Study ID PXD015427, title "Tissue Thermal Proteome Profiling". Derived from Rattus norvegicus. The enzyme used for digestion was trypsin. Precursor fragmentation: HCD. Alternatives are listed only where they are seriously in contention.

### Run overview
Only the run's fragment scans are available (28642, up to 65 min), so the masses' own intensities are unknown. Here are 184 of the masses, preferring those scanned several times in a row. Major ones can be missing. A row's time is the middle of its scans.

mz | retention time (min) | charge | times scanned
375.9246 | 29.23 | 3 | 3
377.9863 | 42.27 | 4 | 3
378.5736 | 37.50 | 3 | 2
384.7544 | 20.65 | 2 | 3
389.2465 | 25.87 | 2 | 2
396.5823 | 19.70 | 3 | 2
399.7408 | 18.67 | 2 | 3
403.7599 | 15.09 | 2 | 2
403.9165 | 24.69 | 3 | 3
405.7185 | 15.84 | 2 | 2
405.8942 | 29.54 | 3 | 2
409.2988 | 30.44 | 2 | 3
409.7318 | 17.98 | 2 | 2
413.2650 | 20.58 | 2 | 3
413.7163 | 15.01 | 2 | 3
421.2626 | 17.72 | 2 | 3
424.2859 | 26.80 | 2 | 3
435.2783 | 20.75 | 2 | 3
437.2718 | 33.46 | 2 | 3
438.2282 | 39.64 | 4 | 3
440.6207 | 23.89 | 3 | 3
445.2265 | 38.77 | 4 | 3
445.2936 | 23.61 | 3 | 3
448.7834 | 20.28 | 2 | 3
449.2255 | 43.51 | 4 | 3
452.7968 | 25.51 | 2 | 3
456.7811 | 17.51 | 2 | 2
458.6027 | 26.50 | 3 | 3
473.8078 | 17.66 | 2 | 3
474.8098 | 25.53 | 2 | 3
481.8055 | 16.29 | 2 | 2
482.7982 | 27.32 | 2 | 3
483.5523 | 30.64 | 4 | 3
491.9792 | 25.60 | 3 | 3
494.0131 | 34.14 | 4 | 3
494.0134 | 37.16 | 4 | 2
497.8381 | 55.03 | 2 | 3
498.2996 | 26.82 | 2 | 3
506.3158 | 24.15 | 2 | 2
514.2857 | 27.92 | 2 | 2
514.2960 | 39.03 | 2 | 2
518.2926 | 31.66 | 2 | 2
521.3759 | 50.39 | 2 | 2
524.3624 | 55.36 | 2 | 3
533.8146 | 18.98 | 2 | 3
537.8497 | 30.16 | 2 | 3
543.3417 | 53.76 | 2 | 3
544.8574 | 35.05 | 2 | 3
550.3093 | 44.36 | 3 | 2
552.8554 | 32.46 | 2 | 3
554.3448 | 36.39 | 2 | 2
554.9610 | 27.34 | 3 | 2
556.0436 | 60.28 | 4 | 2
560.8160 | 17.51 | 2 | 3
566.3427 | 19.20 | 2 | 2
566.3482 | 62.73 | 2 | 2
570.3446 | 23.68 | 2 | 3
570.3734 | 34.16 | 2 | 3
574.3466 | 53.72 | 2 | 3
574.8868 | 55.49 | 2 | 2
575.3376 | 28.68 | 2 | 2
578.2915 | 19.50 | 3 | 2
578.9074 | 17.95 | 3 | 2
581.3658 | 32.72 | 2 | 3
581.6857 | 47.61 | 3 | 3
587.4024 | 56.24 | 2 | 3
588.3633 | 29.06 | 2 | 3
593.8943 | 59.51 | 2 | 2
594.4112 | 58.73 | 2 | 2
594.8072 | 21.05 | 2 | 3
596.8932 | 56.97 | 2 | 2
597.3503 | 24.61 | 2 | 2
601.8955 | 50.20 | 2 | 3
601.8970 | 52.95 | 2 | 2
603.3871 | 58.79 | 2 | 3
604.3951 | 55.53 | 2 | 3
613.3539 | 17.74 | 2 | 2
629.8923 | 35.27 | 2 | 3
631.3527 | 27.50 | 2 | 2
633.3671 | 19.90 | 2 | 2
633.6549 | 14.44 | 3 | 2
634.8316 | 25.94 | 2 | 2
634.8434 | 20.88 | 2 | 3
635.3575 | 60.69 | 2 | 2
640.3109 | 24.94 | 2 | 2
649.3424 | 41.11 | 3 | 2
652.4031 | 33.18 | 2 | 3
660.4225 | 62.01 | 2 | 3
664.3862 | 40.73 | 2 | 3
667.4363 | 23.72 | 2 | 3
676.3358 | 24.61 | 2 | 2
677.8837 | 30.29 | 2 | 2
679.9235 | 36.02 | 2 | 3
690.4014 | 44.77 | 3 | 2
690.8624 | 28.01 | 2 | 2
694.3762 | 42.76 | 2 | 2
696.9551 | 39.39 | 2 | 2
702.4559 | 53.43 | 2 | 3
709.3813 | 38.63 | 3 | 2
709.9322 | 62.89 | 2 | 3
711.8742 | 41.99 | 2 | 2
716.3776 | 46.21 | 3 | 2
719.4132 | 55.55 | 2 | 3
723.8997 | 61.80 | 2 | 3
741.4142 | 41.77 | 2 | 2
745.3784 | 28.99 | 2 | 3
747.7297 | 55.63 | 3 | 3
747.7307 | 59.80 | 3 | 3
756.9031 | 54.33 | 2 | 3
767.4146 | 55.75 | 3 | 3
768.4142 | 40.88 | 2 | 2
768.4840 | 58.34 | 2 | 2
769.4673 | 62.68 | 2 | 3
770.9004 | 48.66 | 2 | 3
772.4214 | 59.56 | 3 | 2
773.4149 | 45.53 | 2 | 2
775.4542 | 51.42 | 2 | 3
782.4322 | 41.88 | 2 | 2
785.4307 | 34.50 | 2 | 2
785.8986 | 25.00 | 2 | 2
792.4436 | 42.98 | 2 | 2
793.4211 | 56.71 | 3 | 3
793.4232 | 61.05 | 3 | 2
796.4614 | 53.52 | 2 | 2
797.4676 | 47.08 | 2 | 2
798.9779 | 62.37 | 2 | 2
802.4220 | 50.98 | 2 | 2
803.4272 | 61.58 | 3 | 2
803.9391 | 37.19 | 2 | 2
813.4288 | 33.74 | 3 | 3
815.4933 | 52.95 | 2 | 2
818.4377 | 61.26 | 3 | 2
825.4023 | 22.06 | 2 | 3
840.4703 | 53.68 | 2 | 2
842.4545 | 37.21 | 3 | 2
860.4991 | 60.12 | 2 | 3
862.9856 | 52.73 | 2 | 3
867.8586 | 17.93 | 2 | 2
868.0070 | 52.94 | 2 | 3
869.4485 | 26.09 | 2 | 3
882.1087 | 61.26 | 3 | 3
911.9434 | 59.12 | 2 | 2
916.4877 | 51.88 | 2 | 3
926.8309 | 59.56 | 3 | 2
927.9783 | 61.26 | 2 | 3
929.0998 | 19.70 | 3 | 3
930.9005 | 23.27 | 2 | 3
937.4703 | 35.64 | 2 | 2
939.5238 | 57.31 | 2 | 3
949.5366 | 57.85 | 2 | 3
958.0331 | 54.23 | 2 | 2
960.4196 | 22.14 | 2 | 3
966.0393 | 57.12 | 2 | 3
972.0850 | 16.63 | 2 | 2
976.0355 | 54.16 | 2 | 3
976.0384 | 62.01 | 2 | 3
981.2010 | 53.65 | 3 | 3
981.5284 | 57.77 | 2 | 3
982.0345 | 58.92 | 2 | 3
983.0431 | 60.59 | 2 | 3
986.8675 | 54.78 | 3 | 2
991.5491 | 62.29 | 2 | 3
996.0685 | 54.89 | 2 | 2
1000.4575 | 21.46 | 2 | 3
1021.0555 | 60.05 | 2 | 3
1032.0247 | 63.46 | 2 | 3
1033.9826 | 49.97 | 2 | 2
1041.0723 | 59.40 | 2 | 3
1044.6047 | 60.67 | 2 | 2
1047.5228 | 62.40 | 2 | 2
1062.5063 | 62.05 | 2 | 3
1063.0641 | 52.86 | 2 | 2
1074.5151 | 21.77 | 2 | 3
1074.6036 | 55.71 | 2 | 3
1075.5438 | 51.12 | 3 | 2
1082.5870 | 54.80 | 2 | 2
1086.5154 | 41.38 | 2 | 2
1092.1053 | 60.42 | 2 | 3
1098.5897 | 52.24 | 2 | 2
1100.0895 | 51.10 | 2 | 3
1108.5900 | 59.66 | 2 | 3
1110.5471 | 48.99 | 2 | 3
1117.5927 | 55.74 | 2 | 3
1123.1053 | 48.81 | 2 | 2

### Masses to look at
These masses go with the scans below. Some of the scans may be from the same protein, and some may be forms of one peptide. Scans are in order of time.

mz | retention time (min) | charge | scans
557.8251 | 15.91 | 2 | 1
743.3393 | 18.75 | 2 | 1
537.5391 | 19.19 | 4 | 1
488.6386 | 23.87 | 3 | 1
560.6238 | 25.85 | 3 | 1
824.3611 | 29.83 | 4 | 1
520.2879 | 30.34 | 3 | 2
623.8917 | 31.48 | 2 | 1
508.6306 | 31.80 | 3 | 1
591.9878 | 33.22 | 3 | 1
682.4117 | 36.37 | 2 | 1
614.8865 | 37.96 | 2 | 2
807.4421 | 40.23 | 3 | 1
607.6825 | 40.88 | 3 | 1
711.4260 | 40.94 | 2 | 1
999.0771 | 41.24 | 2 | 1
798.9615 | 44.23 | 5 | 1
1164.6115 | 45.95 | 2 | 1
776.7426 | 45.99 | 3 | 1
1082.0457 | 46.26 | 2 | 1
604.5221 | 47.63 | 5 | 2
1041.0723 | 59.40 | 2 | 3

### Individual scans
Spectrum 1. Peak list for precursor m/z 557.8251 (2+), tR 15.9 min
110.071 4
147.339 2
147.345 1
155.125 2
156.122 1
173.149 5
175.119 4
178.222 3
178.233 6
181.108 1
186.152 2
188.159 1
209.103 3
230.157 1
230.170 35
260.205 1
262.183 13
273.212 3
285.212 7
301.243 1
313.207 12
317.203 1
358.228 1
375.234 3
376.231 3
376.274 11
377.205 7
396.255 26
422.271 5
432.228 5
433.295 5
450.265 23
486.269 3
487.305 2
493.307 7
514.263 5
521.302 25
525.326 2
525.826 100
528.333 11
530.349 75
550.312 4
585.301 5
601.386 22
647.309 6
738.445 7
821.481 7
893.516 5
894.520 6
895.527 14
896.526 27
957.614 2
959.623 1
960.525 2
Peptide: no reliable match

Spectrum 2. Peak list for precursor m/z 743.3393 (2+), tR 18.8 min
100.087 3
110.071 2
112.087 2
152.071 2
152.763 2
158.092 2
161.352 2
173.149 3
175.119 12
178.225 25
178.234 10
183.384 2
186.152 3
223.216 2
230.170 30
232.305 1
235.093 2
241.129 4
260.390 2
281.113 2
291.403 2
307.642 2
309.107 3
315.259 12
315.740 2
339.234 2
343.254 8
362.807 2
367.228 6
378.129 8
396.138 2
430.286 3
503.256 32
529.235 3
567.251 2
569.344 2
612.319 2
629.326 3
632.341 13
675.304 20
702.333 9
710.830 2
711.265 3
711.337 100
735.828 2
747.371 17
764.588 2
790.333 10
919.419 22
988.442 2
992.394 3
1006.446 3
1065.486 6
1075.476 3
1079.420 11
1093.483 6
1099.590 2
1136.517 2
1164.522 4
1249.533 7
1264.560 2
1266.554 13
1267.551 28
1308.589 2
Peptide: (tmt)-LSSDDGDSSAM(ox)R (near certain)
Source protein: Nipped-B protein (Nipbl, A0A0G2K0J4)
Matched peaks: 175.119 [y1+] | 567.251 [y5+] | 343.254 [b1+] | 430.286 [b2+] | 632.341 [b4+] | 747.371 [b5+] | 919.419 [b7+] | 1006.446 [b8+] | 1093.483 [b9+] | 1164.522 [b10+] | 158.092 [y1-NH3+] | 503.256 [y5-CH4SO+] | 675.304 [y7-CH4SO+] | 790.333 [y8-CH4SO+] | 992.394 [y10-CH4SO+] | 1079.420 [y11-CH4SO+] | 988.442 [b8-H2O+] | 1075.476 [b9-H2O+] | 315.259 [a1+] | 1065.486 [a9+] | 1136.517 [a10+] | 711.337 [precursor-CH4SO++] | 112.087 [immonium R-NH3] | 230.170 [cleaved tag]

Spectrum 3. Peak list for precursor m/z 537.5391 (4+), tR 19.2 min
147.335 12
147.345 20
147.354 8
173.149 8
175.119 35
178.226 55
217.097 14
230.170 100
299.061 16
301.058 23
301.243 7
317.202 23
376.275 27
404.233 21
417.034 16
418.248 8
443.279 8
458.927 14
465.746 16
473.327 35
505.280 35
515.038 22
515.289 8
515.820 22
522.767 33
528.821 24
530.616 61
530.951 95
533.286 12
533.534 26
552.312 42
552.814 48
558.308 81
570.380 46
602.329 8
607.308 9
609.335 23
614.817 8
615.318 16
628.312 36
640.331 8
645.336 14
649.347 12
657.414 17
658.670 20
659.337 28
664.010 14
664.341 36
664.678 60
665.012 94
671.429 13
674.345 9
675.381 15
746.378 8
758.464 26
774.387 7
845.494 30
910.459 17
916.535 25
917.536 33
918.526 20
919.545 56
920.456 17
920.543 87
Peptide: (tmt)-VNDSERNPNLSC(cam)K(tmt)R (near certain)
Source protein: Zinc finger TRAF-type-containing protein 1 (Zftraf1, P0DW89)
Matched peaks: 175.119 [y1+] | 552.312 [y7++] | 609.335 [y8++] | 530.616 [y11+++] | 443.279 [b2+] | 558.308 [b3+] | 645.336 [b4+] | 774.387 [b5+] | 465.746 [b6++] | 522.767 [b7++] | 628.312 [b9++] | 675.381 [y3-NH3+] | 301.243 [a1+] | 533.286 [precursor-NH3++++] | 230.170 [cleaved tag] | 530.951 [y11+++ iso1] | 533.534 [precursor-NH3++++ iso1] | 552.814 [y7++ iso1]

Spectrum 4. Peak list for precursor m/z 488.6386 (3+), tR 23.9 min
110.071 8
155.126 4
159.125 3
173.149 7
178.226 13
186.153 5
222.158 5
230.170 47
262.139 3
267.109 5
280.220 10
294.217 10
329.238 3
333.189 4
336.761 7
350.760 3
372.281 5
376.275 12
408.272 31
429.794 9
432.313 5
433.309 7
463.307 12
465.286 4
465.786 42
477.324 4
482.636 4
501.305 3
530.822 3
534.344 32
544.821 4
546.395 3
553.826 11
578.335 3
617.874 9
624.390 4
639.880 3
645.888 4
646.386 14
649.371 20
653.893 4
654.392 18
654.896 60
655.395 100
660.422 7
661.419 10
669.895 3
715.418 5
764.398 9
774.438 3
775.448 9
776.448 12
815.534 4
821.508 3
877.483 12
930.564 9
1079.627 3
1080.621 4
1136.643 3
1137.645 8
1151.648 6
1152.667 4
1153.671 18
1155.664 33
Peptide: (tmt)-K(tmt)LDDASK(tmt) (near certain)
Source protein: Protein transport protein Sec31A (Sec31a, Q9Z2Q1)
Matched peaks: 376.275 [y1+] | 463.307 [y2+] | 534.344 [y3+] | 649.371 [y4+] | 764.398 [y5+] | 877.483 [y6+] | 294.217 [b1++] | 350.760 [b2++] | 815.534 [b3+] | 408.272 [b3++] | 930.564 [b4+] | 465.786 [b4++] | 501.305 [b5++] | 544.821 [b6++] | 482.636 [precursor-H2O+++] | 230.170 [cleaved tag]

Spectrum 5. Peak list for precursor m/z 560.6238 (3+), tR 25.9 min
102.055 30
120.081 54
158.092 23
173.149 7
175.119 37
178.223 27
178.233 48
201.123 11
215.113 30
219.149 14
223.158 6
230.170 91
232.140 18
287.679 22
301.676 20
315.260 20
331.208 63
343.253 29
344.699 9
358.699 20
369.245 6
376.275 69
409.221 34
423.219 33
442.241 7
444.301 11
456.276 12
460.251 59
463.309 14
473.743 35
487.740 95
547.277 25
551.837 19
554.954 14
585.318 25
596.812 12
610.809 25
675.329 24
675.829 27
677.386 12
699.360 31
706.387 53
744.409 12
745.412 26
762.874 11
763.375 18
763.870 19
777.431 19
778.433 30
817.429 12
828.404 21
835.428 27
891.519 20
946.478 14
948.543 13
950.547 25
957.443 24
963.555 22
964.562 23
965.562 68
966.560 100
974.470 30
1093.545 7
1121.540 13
Peptide: (tmt)-RSENEEFVEVGR (near certain)
Source protein: cAMP-dependent protein kinase type I-alpha regulatory subunit (Prkar1a, P09456)
Matched peaks: 175.119 [y1+] | 232.140 [y2+] | 331.208 [y3+] | 460.251 [y4+] | 706.387 [y6+] | 835.428 [y7+] | 301.676 [b3++] | 358.699 [b4++] | 423.219 [b5++] | 974.470 [b6+] | 487.740 [b6++] | 1121.540 [b7+] | 610.809 [b8++] | 675.329 [b9++] | 158.092 [y1-NH3+] | 215.113 [y2-NH3+] | 442.241 [y4-H2O+] | 456.276 [b2-NH3+] | 585.318 [b3-NH3+] | 699.360 [b4-NH3+] | 828.404 [b5-NH3+] | 957.443 [b6-NH3+] | 946.478 [a6+] | 1093.545 [a7+] | 102.055 [immonium E] | 120.081 [immonium F] | 230.170 [cleaved tag] | 675.829 [b9++ iso1]

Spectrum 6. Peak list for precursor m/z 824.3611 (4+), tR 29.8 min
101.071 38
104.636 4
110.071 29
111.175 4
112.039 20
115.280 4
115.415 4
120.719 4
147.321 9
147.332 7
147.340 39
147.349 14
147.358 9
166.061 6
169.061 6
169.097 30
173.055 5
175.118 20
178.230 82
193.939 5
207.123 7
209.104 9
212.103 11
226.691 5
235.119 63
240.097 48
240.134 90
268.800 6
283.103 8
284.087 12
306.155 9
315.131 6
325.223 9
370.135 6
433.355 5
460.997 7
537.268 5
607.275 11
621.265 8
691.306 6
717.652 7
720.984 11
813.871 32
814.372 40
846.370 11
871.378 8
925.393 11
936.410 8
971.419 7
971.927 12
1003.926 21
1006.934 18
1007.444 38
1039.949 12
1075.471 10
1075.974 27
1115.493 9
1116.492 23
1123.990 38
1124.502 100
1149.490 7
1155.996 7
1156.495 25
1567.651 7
Peptide: not identified

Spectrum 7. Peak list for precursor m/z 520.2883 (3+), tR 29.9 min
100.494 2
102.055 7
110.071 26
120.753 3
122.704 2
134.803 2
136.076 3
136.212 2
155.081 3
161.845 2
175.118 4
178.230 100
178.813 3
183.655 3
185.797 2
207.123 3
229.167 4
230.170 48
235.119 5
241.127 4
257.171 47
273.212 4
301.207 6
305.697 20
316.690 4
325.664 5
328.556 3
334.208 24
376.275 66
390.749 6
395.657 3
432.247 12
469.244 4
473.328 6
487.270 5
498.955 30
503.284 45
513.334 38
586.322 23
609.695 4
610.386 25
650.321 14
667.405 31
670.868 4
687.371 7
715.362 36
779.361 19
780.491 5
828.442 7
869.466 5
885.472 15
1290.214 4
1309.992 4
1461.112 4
Peptide: (tmt)-AMAM(ox)ELGPHK(tmt) (near certain)
Source protein: Carbonyl reductase 2 like 1 (Cbr2l1, A0A8I5ZMP5)
Matched peaks: 376.275 [y1+] | 513.334 [y2+] | 257.171 [y2++] | 610.386 [y3+] | 305.697 [y3++] | 667.405 [y4+] | 334.208 [y4++] | 780.491 [y5+] | 390.749 [y5++] | 301.207 [b1+] | 432.247 [b2+] | 503.284 [b3+] | 650.321 [b4+] | 779.361 [b5+] | 586.322 [b4-CH4SO+] | 715.362 [b5-CH4SO+] | 828.442 [b6-CH4SO+] | 885.472 [b7-CH4SO+] | 273.212 [a1+] | 498.955 [precursor-CH4SO+++] | 155.081 [internal GP] | 207.123 [internal PH-CO] | 235.119 [internal PH] | 102.055 [immonium E] | 110.071 [immonium H] | 230.170 [cleaved tag]

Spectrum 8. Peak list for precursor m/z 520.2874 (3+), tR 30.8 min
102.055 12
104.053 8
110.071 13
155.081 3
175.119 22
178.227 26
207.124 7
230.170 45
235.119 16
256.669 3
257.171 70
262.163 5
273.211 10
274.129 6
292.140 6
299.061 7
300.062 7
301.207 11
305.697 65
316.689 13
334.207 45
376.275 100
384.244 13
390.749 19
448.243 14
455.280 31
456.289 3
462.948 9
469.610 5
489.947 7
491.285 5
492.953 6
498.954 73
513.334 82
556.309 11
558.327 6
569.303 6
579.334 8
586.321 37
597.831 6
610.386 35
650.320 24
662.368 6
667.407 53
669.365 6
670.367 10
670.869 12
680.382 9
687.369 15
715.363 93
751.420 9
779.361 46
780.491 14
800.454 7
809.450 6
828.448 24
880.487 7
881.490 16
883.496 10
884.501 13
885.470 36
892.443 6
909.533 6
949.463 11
Same precursor as scan 7. A modification may sit on another residue here, which would move the fragments between the two sites. Recurring here: scan 7's y2+, y2++, y3+, y3++, y4+, y4++, y5+ and y5++.
Peptide: (tmt)-AM(ox)AMELGPHK(tmt) (near certain)
Source protein: Carbonyl reductase 2 like 1 (Cbr2l1, A0A8I5ZMP5)
Matched peaks: 376.275 [y1+] | 513.334 [y2+] | 257.171 [y2++] | 610.386 [y3+] | 305.697 [y3++] | 667.407 [y4+] | 334.207 [y4++] | 780.491 [y5+] | 390.749 [y5++] | 909.533 [y6+] | 556.309 [y8++] | 301.207 [b1+] | 448.243 [b2+] | 650.320 [b4+] | 779.361 [b5+] | 892.443 [b6+] | 949.463 [b7+] | 384.244 [b2-CH4SO+] | 455.280 [b3-CH4SO+] | 586.321 [b4-CH4SO+] | 715.363 [b5-CH4SO+] | 828.448 [b6-CH4SO+] | 885.470 [b7-CH4SO+] | 273.211 [a1+] | 491.285 [a3+] | 498.954 [precursor-CH4SO+++] | 155.081 [internal GP] | 207.124 [internal PH-CO] | 235.119 [internal PH] | 292.140 [internal GPH] | 102.055 [immonium E] | 104.053 [immonium M] | 110.071 [immonium H] | 230.170 [cleaved tag]

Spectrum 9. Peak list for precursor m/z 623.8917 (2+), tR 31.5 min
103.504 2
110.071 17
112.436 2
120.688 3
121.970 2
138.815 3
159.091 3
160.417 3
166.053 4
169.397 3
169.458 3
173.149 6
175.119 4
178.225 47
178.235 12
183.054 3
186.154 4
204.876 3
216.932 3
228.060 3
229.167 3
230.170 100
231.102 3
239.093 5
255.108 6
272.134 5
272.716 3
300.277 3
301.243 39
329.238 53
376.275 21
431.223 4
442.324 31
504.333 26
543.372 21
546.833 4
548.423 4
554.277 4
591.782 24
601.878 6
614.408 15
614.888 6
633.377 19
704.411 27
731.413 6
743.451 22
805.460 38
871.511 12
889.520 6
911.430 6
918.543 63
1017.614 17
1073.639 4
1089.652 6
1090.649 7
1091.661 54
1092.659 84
Peptide: (tmt)-VLTAEQK(tmt) (near certain)
Source protein: Uridine-cytidine kinase (Uck1, F7EXY3)
Matched peaks: 376.275 [y1+] | 504.333 [y2+] | 633.377 [y3+] | 704.411 [y4+] | 805.460 [y5+] | 918.543 [y6+] | 329.238 [b1+] | 442.324 [b2+] | 543.372 [b3+] | 614.408 [b4+] | 743.451 [b5+] | 871.511 [b6+] | 301.243 [a1+] | 614.888 [precursor-H2O++] | 230.170 [cleaved tag]

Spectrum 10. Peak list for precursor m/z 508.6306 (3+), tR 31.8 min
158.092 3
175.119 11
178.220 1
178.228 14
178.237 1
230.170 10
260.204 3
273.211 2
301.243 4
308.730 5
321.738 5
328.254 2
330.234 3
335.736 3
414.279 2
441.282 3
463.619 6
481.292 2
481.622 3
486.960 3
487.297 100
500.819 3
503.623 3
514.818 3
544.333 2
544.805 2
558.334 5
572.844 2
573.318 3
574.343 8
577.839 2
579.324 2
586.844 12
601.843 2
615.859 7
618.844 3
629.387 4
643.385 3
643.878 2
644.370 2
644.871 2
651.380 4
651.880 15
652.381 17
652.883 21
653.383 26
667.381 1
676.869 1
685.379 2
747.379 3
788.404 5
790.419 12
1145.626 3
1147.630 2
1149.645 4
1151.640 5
Peptide: (tmt)-M(ox)K(tmt)PNFSGLR (very likely)
Source protein: Carbonyl reductase 2 like 1 (Cbr2l1, A0A8I5ZMP5)
Matched peaks: 175.119 [y1+] | 579.324 [y5+] | 790.419 [y7+] | 574.343 [y8++] | 618.844 [b7++] | 158.092 [y1-NH3+] | 487.297 [precursor-CH4SO+++] | 230.170 [cleaved tag]

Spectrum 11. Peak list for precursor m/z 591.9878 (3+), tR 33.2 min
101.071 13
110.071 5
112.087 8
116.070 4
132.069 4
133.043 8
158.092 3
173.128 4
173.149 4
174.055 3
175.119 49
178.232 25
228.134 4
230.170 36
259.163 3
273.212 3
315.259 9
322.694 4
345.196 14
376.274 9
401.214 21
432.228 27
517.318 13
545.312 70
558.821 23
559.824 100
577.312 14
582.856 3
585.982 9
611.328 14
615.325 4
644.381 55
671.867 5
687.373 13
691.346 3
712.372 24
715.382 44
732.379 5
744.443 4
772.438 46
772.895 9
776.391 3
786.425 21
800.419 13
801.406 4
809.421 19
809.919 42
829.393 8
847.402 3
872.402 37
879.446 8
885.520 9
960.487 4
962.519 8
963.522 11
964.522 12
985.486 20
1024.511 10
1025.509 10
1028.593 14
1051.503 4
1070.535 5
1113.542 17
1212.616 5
Peptide: (tmt)-DSIVQLC(cam)TARPER (near certain)
Source protein: cAMP-dependent protein kinase type I-alpha regulatory subunit (Prkar1a, P09456)
Matched peaks: 175.119 [y1+] | 401.214 [y3+] | 615.325 [y10++] | 671.867 [y11++] | 715.382 [y12++] | 345.196 [b1+] | 432.228 [b2+] | 545.312 [b3+] | 644.381 [b4+] | 772.438 [b5+] | 885.520 [b6+] | 687.373 [b10++] | 800.419 [b12++] | 158.092 [y1-NH3+] | 611.328 [y5-NH3+] | 712.372 [y6-NH3+] | 872.402 [y7-NH3+] | 985.486 [y8-NH3+] | 1113.542 [y9-NH3+] | 1212.616 [y10-NH3+] | 517.318 [a3+] | 744.443 [a5+] | 585.982 [precursor-H2O+++] | 228.134 [internal VQ] | 101.071 [immonium Q] | 112.087 [immonium R-NH3] | 133.043 [immonium C(cam)] | 230.170 [cleaved tag]

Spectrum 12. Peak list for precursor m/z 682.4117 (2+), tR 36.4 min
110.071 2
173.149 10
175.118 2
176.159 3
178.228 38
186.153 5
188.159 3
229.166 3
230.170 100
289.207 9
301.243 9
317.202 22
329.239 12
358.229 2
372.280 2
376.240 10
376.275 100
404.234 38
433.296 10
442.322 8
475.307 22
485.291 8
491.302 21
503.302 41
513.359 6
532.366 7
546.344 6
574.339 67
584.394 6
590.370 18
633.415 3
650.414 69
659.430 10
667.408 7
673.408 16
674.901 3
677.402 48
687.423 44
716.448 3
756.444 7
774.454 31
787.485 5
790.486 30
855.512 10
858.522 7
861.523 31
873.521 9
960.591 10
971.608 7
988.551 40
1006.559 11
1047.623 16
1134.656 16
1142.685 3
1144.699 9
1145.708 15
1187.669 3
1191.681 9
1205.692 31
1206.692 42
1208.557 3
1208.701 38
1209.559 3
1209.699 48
Peptide: (tmt)-SSVALSVDK(tmt) (near certain)
Source protein: Microtubule-associated protein 4 (Map4, Q5M7W5)
Matched peaks: 376.275 [y1+] | 491.302 [y2+] | 590.370 [y3+] | 677.402 [y4+] | 790.486 [y5+] | 861.523 [y6+] | 960.591 [y7+] | 1047.623 [y8+] | 317.202 [b1+] | 404.234 [b2+] | 503.302 [b3+] | 574.339 [b4+] | 687.423 [b5+] | 774.454 [b6+] | 873.521 [b7+] | 988.551 [b8+] | 485.291 [b3-H2O+] | 756.444 [b6-H2O+] | 855.512 [b7-H2O+] | 289.207 [a1+] | 376.240 [a2+] | 475.307 [a3+] | 546.344 [a4+] | 659.430 [a5+] | 673.408 [precursor-H2O++] | 230.170 [cleaved tag]

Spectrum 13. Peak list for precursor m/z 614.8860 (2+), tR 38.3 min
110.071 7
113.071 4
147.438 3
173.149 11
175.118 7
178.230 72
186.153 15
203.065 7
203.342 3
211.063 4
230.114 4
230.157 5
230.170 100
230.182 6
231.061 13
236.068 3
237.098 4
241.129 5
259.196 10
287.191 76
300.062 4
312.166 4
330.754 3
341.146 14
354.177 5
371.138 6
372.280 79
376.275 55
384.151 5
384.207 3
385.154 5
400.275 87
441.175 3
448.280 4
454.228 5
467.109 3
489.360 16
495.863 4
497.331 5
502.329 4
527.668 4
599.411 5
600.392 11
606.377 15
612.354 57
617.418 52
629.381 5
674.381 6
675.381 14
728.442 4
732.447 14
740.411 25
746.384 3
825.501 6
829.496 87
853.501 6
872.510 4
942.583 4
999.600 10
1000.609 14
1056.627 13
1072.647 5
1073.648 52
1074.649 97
Peptide: (tmt)-GLPDQLK(tmt) (near certain)
Source protein: Glutathione S-transferase (Gstm6, F7F2N4)
Matched peaks: 376.275 [y1+] | 489.360 [y2+] | 617.418 [y3+] | 732.447 [y4+] | 829.496 [y5+] | 942.583 [y6+] | 287.191 [b1+] | 400.275 [b2+] | 497.331 [b3+] | 612.354 [b4+] | 740.411 [b5+] | 853.501 [b6+] | 599.411 [y3-H2O+] | 600.392 [y3-NH3+] | 259.196 [a1+] | 372.280 [a2+] | 825.501 [a6+] | 606.377 [precursor-NH3++] | 341.146 [internal PDQ] | 454.228 [internal LPDQ] | 230.170 [cleaved tag]

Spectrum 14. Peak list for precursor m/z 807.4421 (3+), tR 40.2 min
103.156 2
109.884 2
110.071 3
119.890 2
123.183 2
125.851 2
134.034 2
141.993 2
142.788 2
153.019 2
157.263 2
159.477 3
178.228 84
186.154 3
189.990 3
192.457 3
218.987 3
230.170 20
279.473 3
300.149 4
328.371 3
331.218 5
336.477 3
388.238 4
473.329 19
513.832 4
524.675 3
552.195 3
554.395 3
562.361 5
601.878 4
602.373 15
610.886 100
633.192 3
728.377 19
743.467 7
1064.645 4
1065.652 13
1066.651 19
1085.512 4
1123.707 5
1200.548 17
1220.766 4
Peptide: (tmt)-TGPQN(deam)GWNDPPALNRVPK(tmt) (very likely)
Source protein: Protein transport protein Sec31A (Sec31a, Q9Z2Q1)
Matched peaks: 473.329 [y2+] | 513.832 [y7++] | 1123.707 [y8+] | 562.361 [y8++] | 1220.766 [y9+] | 610.886 [y9++] | 331.218 [b1+] | 388.238 [b2+] | 728.377 [b5+] | 1085.512 [b8+] | 1200.548 [b9+] | 602.373 [y9-NH3++] | 230.170 [cleaved tag]

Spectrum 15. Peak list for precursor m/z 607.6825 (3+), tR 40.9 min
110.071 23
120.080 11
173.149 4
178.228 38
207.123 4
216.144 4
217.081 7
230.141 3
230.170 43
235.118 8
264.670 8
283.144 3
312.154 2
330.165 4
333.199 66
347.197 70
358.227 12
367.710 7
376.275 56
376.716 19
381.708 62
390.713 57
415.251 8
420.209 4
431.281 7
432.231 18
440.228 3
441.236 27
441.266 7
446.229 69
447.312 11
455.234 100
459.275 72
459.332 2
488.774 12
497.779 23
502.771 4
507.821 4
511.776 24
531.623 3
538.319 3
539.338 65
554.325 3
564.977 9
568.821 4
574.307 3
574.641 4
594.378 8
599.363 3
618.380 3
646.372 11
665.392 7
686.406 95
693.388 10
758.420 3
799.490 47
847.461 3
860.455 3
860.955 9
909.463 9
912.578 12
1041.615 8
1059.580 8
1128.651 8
Peptide: (tmt)-QTPHSEIIFYK(tmt) (near certain)
Source protein: ASH2 like histone lysine methyltransferase complex subunit (Ash2l, A0A0G2JT90)
Matched peaks: 376.275 [y1+] | 539.338 [y2+] | 686.406 [y3+] | 799.490 [y4+] | 912.578 [y5+] | 1041.615 [y6+] | 1128.651 [y7+] | 358.227 [b1+] | 459.275 [b2+] | 693.388 [b4+] | 347.197 [b4++] | 390.713 [b5++] | 909.463 [b6+] | 455.234 [b6++] | 511.776 [b7++] | 441.266 [b2-H2O+] | 538.319 [b3-H2O+] | 381.708 [b5-H2O++] | 446.229 [b6-H2O++] | 502.771 [b7-H2O++] | 431.281 [a2+] | 665.392 [a4+] | 207.123 [internal PH-CO] | 217.081 [internal SE] | 235.118 [internal PH] | 312.154 [internal SEI-H2O] | 330.165 [internal SEI] | 110.071 [immonium H] | 120.080 [immonium F] | 230.170 [cleaved tag]

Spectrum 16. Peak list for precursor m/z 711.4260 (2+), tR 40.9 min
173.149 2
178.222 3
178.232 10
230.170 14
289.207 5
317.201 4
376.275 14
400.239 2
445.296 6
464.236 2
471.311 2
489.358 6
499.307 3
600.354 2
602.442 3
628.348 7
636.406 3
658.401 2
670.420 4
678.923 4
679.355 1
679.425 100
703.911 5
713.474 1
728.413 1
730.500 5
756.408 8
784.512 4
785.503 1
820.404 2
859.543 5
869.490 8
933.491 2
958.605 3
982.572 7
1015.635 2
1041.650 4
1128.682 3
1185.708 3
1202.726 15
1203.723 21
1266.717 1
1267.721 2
Peptide: (tmt)-SM(ox)VEQLIK(tmt) (near certain)
Source protein: Ecm29 proteasome adaptor and scaffold (Ecpas, A0A8I6A123)
Matched peaks: 376.275 [y1+] | 489.358 [y2+] | 602.442 [y3+] | 730.500 [y4+] | 859.543 [y5+] | 958.605 [y6+] | 317.201 [b1+] | 464.236 [b2+] | 820.404 [b5+] | 933.491 [b6+] | 713.474 [y4-NH3+] | 1041.650 [y7-CH4SO+] | 400.239 [b2-CH4SO+] | 499.307 [b3-CH4SO+] | 628.348 [b4-CH4SO+] | 756.408 [b5-CH4SO+] | 869.490 [b6-CH4SO+] | 982.572 [b7-CH4SO+] | 289.207 [a1+] | 679.425 [precursor-CH4SO++] | 230.170 [cleaved tag]

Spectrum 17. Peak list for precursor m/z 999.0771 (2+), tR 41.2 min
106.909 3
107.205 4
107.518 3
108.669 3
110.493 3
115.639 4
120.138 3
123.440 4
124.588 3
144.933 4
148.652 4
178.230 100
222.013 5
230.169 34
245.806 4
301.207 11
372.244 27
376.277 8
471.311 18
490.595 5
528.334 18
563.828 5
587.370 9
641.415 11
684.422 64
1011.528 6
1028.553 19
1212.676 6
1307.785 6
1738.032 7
Peptide: (tmt)-AAVGLTGNDIATPPNK(tmt) (near certain)
Source protein: Microtubule-associated protein 4 (Map4, Q5M7W5)
Matched peaks: 376.277 [y1+] | 587.370 [y3+] | 684.422 [y4+] | 301.207 [b1+] | 372.244 [b2+] | 471.311 [b3+] | 528.334 [b4+] | 641.415 [b5+] | 1028.553 [b9+] | 1212.676 [b11+] | 1011.528 [b9-NH3+] | 230.169 [cleaved tag]

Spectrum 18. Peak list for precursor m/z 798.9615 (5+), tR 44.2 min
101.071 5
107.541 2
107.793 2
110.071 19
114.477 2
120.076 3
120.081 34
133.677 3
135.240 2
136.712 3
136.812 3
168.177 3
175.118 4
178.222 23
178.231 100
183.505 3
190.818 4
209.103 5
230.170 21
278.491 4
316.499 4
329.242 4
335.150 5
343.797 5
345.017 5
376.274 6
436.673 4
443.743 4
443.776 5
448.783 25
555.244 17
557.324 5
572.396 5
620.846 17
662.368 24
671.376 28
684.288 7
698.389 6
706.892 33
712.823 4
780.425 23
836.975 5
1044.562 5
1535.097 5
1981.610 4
Peptide: no reliable match

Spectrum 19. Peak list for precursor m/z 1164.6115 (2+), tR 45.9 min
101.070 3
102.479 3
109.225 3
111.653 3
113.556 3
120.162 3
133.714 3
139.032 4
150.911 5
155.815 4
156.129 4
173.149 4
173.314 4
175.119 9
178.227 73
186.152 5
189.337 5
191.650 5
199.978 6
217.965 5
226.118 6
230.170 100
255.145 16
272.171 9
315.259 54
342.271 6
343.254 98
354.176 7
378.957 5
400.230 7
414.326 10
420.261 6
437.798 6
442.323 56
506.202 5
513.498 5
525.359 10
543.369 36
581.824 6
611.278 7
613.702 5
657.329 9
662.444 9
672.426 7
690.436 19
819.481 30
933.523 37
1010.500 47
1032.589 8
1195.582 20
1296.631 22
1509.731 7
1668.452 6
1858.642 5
Peptide: (tmt)-LVTFENVTGQPQQGAEQPR (near certain)
Source protein: Protein transport protein Sec31A (Sec31a, Q9Z2Q1)
Matched peaks: 175.119 [y1+] | 272.171 [y2+] | 400.230 [y3+] | 657.329 [y6+] | 1010.500 [y9+] | 1195.582 [y11+] | 1296.631 [y12+] | 1509.731 [y14+] | 343.254 [b1+] | 442.323 [b2+] | 543.369 [b3+] | 690.436 [b4+] | 819.481 [b5+] | 933.523 [b6+] | 1032.589 [b7+] | 255.145 [y2-NH3+] | 525.359 [b3-H2O+] | 672.426 [b4-H2O+] | 315.259 [a1+] | 414.326 [a2+] | 662.444 [a4+] | 226.118 [internal QP] | 354.176 [internal QPQ] | 611.278 [internal PQQGAE] | 101.070 [immonium Q] | 230.170 [cleaved tag]

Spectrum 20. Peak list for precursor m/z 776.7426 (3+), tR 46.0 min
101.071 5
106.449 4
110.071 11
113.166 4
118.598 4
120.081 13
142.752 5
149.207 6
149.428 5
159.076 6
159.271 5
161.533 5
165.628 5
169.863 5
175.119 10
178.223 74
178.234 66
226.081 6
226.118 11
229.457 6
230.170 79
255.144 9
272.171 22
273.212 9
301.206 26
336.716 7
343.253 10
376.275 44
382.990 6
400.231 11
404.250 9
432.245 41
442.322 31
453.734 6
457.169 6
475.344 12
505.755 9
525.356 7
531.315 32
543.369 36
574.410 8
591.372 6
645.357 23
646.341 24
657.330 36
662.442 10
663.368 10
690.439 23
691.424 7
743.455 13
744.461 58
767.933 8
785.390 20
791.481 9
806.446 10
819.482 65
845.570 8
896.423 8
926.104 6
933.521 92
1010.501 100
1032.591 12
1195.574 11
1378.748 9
Same neutral mass as scan 19, at another charge and at about the same time. The peaks in common include scan 19's b6+, b7+, y1+, y2+, y3+, y6+, y9+ and y11+.
Peptide: (tmt)-LVTFENVTGQPQQGAEQPR (near certain)
Source protein: Protein transport protein Sec31A (Sec31a, Q9Z2Q1)
Matched peaks: 175.119 [y1+] | 272.171 [y2+] | 400.231 [y3+] | 657.330 [y6+] | 785.390 [y7+] | 1010.501 [y9+] | 505.755 [y9++] | 1195.574 [y11+] | 343.253 [b1+] | 442.322 [b2+] | 543.369 [b3+] | 690.439 [b4+] | 819.482 [b5+] | 933.521 [b6+] | 1032.591 [b7+] | 255.144 [y2-NH3+] | 896.423 [y8-NH3+] | 525.356 [b3-H2O+] | 662.442 [a4+] | 791.481 [a5+] | 159.076 [internal TG] | 226.118 [internal QP] | 101.071 [immonium Q] | 120.081 [immonium F] | 230.170 [cleaved tag]

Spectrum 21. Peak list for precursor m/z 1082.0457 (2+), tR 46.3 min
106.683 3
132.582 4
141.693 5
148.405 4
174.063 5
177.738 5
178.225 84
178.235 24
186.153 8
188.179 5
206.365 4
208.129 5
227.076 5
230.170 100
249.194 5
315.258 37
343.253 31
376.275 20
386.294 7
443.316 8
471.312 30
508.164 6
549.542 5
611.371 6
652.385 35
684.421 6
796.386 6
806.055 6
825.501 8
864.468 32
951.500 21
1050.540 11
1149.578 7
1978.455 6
Peptide: (tmt)-IQM(ox)GTLC(cam)YSPDFEK(tmt) (very likely)
Source protein: Glutathione S-transferase (Gstm6, F7F2N4)
Matched peaks: 376.275 [y1+] | 652.385 [y3+] | 864.468 [y5+] | 951.500 [y6+] | 343.253 [b1+] | 471.312 [b2+] | 611.371 [b4-CH4SO+] | 825.501 [b6-CH4SO+] | 315.258 [a1+] | 443.316 [a2+] | 230.170 [cleaved tag]

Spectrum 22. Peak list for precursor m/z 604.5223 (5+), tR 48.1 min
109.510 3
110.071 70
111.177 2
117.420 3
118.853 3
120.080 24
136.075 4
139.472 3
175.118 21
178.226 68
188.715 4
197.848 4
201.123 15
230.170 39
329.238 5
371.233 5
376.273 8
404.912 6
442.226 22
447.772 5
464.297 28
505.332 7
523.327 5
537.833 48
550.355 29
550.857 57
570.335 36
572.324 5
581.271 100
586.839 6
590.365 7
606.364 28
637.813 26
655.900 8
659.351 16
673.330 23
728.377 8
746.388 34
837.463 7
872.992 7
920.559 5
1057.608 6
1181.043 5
Peptide: (tmt)-VNESSHYDLAFTDVHFK(tmt)PGQIR (near certain)
Source protein: Tripeptidyl-peptidase 2 (Tpp2, Q64560)
Matched peaks: 175.118 [y1+] | 570.335 [y5+] | 464.297 [y6++] | 537.833 [y7++] | 606.364 [y8++] | 655.900 [y9++] | 837.463 [y12++] | 872.992 [y13++] | 329.238 [b1+] | 572.324 [b3+] | 659.351 [b4+] | 746.388 [b5+] | 442.226 [b6++] | 581.271 [b8++] | 637.813 [b9++] | 673.330 [b10++] | 728.377 [b5-H2O+] | 505.332 [internal FK(tmt)] | 110.071 [immonium H] | 120.080 [immonium F] | 136.075 [immonium Y] | 230.170 [cleaved tag]

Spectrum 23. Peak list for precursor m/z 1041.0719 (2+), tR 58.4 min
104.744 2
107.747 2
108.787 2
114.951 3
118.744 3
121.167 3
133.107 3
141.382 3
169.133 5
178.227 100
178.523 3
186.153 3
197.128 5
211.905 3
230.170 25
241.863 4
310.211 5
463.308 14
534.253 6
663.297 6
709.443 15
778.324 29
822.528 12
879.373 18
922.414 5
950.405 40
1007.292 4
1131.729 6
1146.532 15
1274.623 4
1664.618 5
Peptide: (tmt)-C(cam)GSEDTAPVIIFVSK(tmt) (near certain)
Source protein: Elongation factor-like GTPase 1 (Efl1, A6JCK4)
Matched peaks: 463.308 [y2+] | 709.443 [y4+] | 822.528 [y5+] | 1131.729 [y8+] | 534.253 [b3+] | 663.297 [b4+] | 778.324 [b5+] | 879.373 [b6+] | 950.405 [b7+] | 1146.532 [b9+] | 922.414 [a7+] | 169.133 [internal PV-CO] | 197.128 [internal PV] | 310.211 [internal PVI] | 230.170 [cleaved tag]

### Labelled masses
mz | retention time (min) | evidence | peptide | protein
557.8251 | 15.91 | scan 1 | not assigned | -
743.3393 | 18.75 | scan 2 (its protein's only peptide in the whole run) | (tmt)-LSSDDGDSSAM(ox)R | Nipbl (rests on one peptide)
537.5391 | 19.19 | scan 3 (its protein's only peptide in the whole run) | (tmt)-VNDSERNPNLSC(cam)K(tmt)R | Zftraf1 (rests on one peptide)
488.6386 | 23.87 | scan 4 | (tmt)-K(tmt)LDDASK(tmt) | Sec31a
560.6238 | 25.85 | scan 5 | (tmt)-RSENEEFVEVGR | Prkar1a
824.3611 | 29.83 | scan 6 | not assigned | -
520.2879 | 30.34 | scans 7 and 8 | (tmt)-AMAM(ox)ELGPHK(tmt) | Cbr2l1
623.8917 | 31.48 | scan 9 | (tmt)-VLTAEQK(tmt) | Uck1
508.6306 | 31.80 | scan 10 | (tmt)-M(ox)K(tmt)PNFSGLR | Cbr2l1
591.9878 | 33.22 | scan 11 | (tmt)-DSIVQLC(cam)TARPER | Prkar1a
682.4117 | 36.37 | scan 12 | (tmt)-SSVALSVDK(tmt) | Map4
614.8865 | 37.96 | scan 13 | (tmt)-GLPDQLK(tmt) | Gstm6
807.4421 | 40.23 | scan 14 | (tmt)-TGPQN(deam)GWNDPPALNRVPK(tmt) | Sec31a
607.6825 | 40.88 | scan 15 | (tmt)-QTPHSEIIFYK(tmt) | Ash2l
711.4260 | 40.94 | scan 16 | (tmt)-SM(ox)VEQLIK(tmt) | Ecpas
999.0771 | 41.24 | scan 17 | (tmt)-AAVGLTGNDIATPPNK(tmt) | Map4
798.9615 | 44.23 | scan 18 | not assigned | -
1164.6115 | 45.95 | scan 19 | (tmt)-LVTFENVTGQPQQGAEQPR | Sec31a
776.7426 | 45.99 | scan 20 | (tmt)-LVTFENVTGQPQQGAEQPR | Sec31a
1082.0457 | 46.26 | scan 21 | (tmt)-IQM(ox)GTLC(cam)YSPDFEK(tmt) | Gstm6
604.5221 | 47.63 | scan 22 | (tmt)-VNESSHYDLAFTDVHFK(tmt)PGQIR | Tpp2
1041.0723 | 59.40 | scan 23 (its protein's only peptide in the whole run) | (tmt)-C(cam)GSEDTAPVIIFVSK(tmt) | Efl1 (rests on one peptide)

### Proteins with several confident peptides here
- Scans 4, 14, 19 and 20: 3 peptides of Protein transport protein Sec31A (Sec31a, Q9Z2Q1). These scans cover residues 404-422, 1018-1035 and 1171-1177 of its 1249 residues.
- Scans 5 and 11: 2 peptides of cAMP-dependent protein kinase type I-alpha regulatory subunit (Prkar1a, P09456). These scans cover residues 33-45 and 306-317 of its 381 residues.
- Scans 7, 8 and 10: 2 peptides of Carbonyl reductase 2 like 1 (Cbr2l1, A0A8I5ZMP5). These scans cover residues 39-47 and 200-209 of its 282 residues.
- Scans 12 and 17: 2 peptides of Microtubule-associated protein 4 (Map4, Q5M7W5). These scans cover residues 648-663 and 872-880 of its 1057 residues.
- Scans 13 and 21: 2 peptides of Glutathione S-transferase (Gstm6, F7F2N4). These scans cover residues 109-122 and 130-136 of its 218 residues.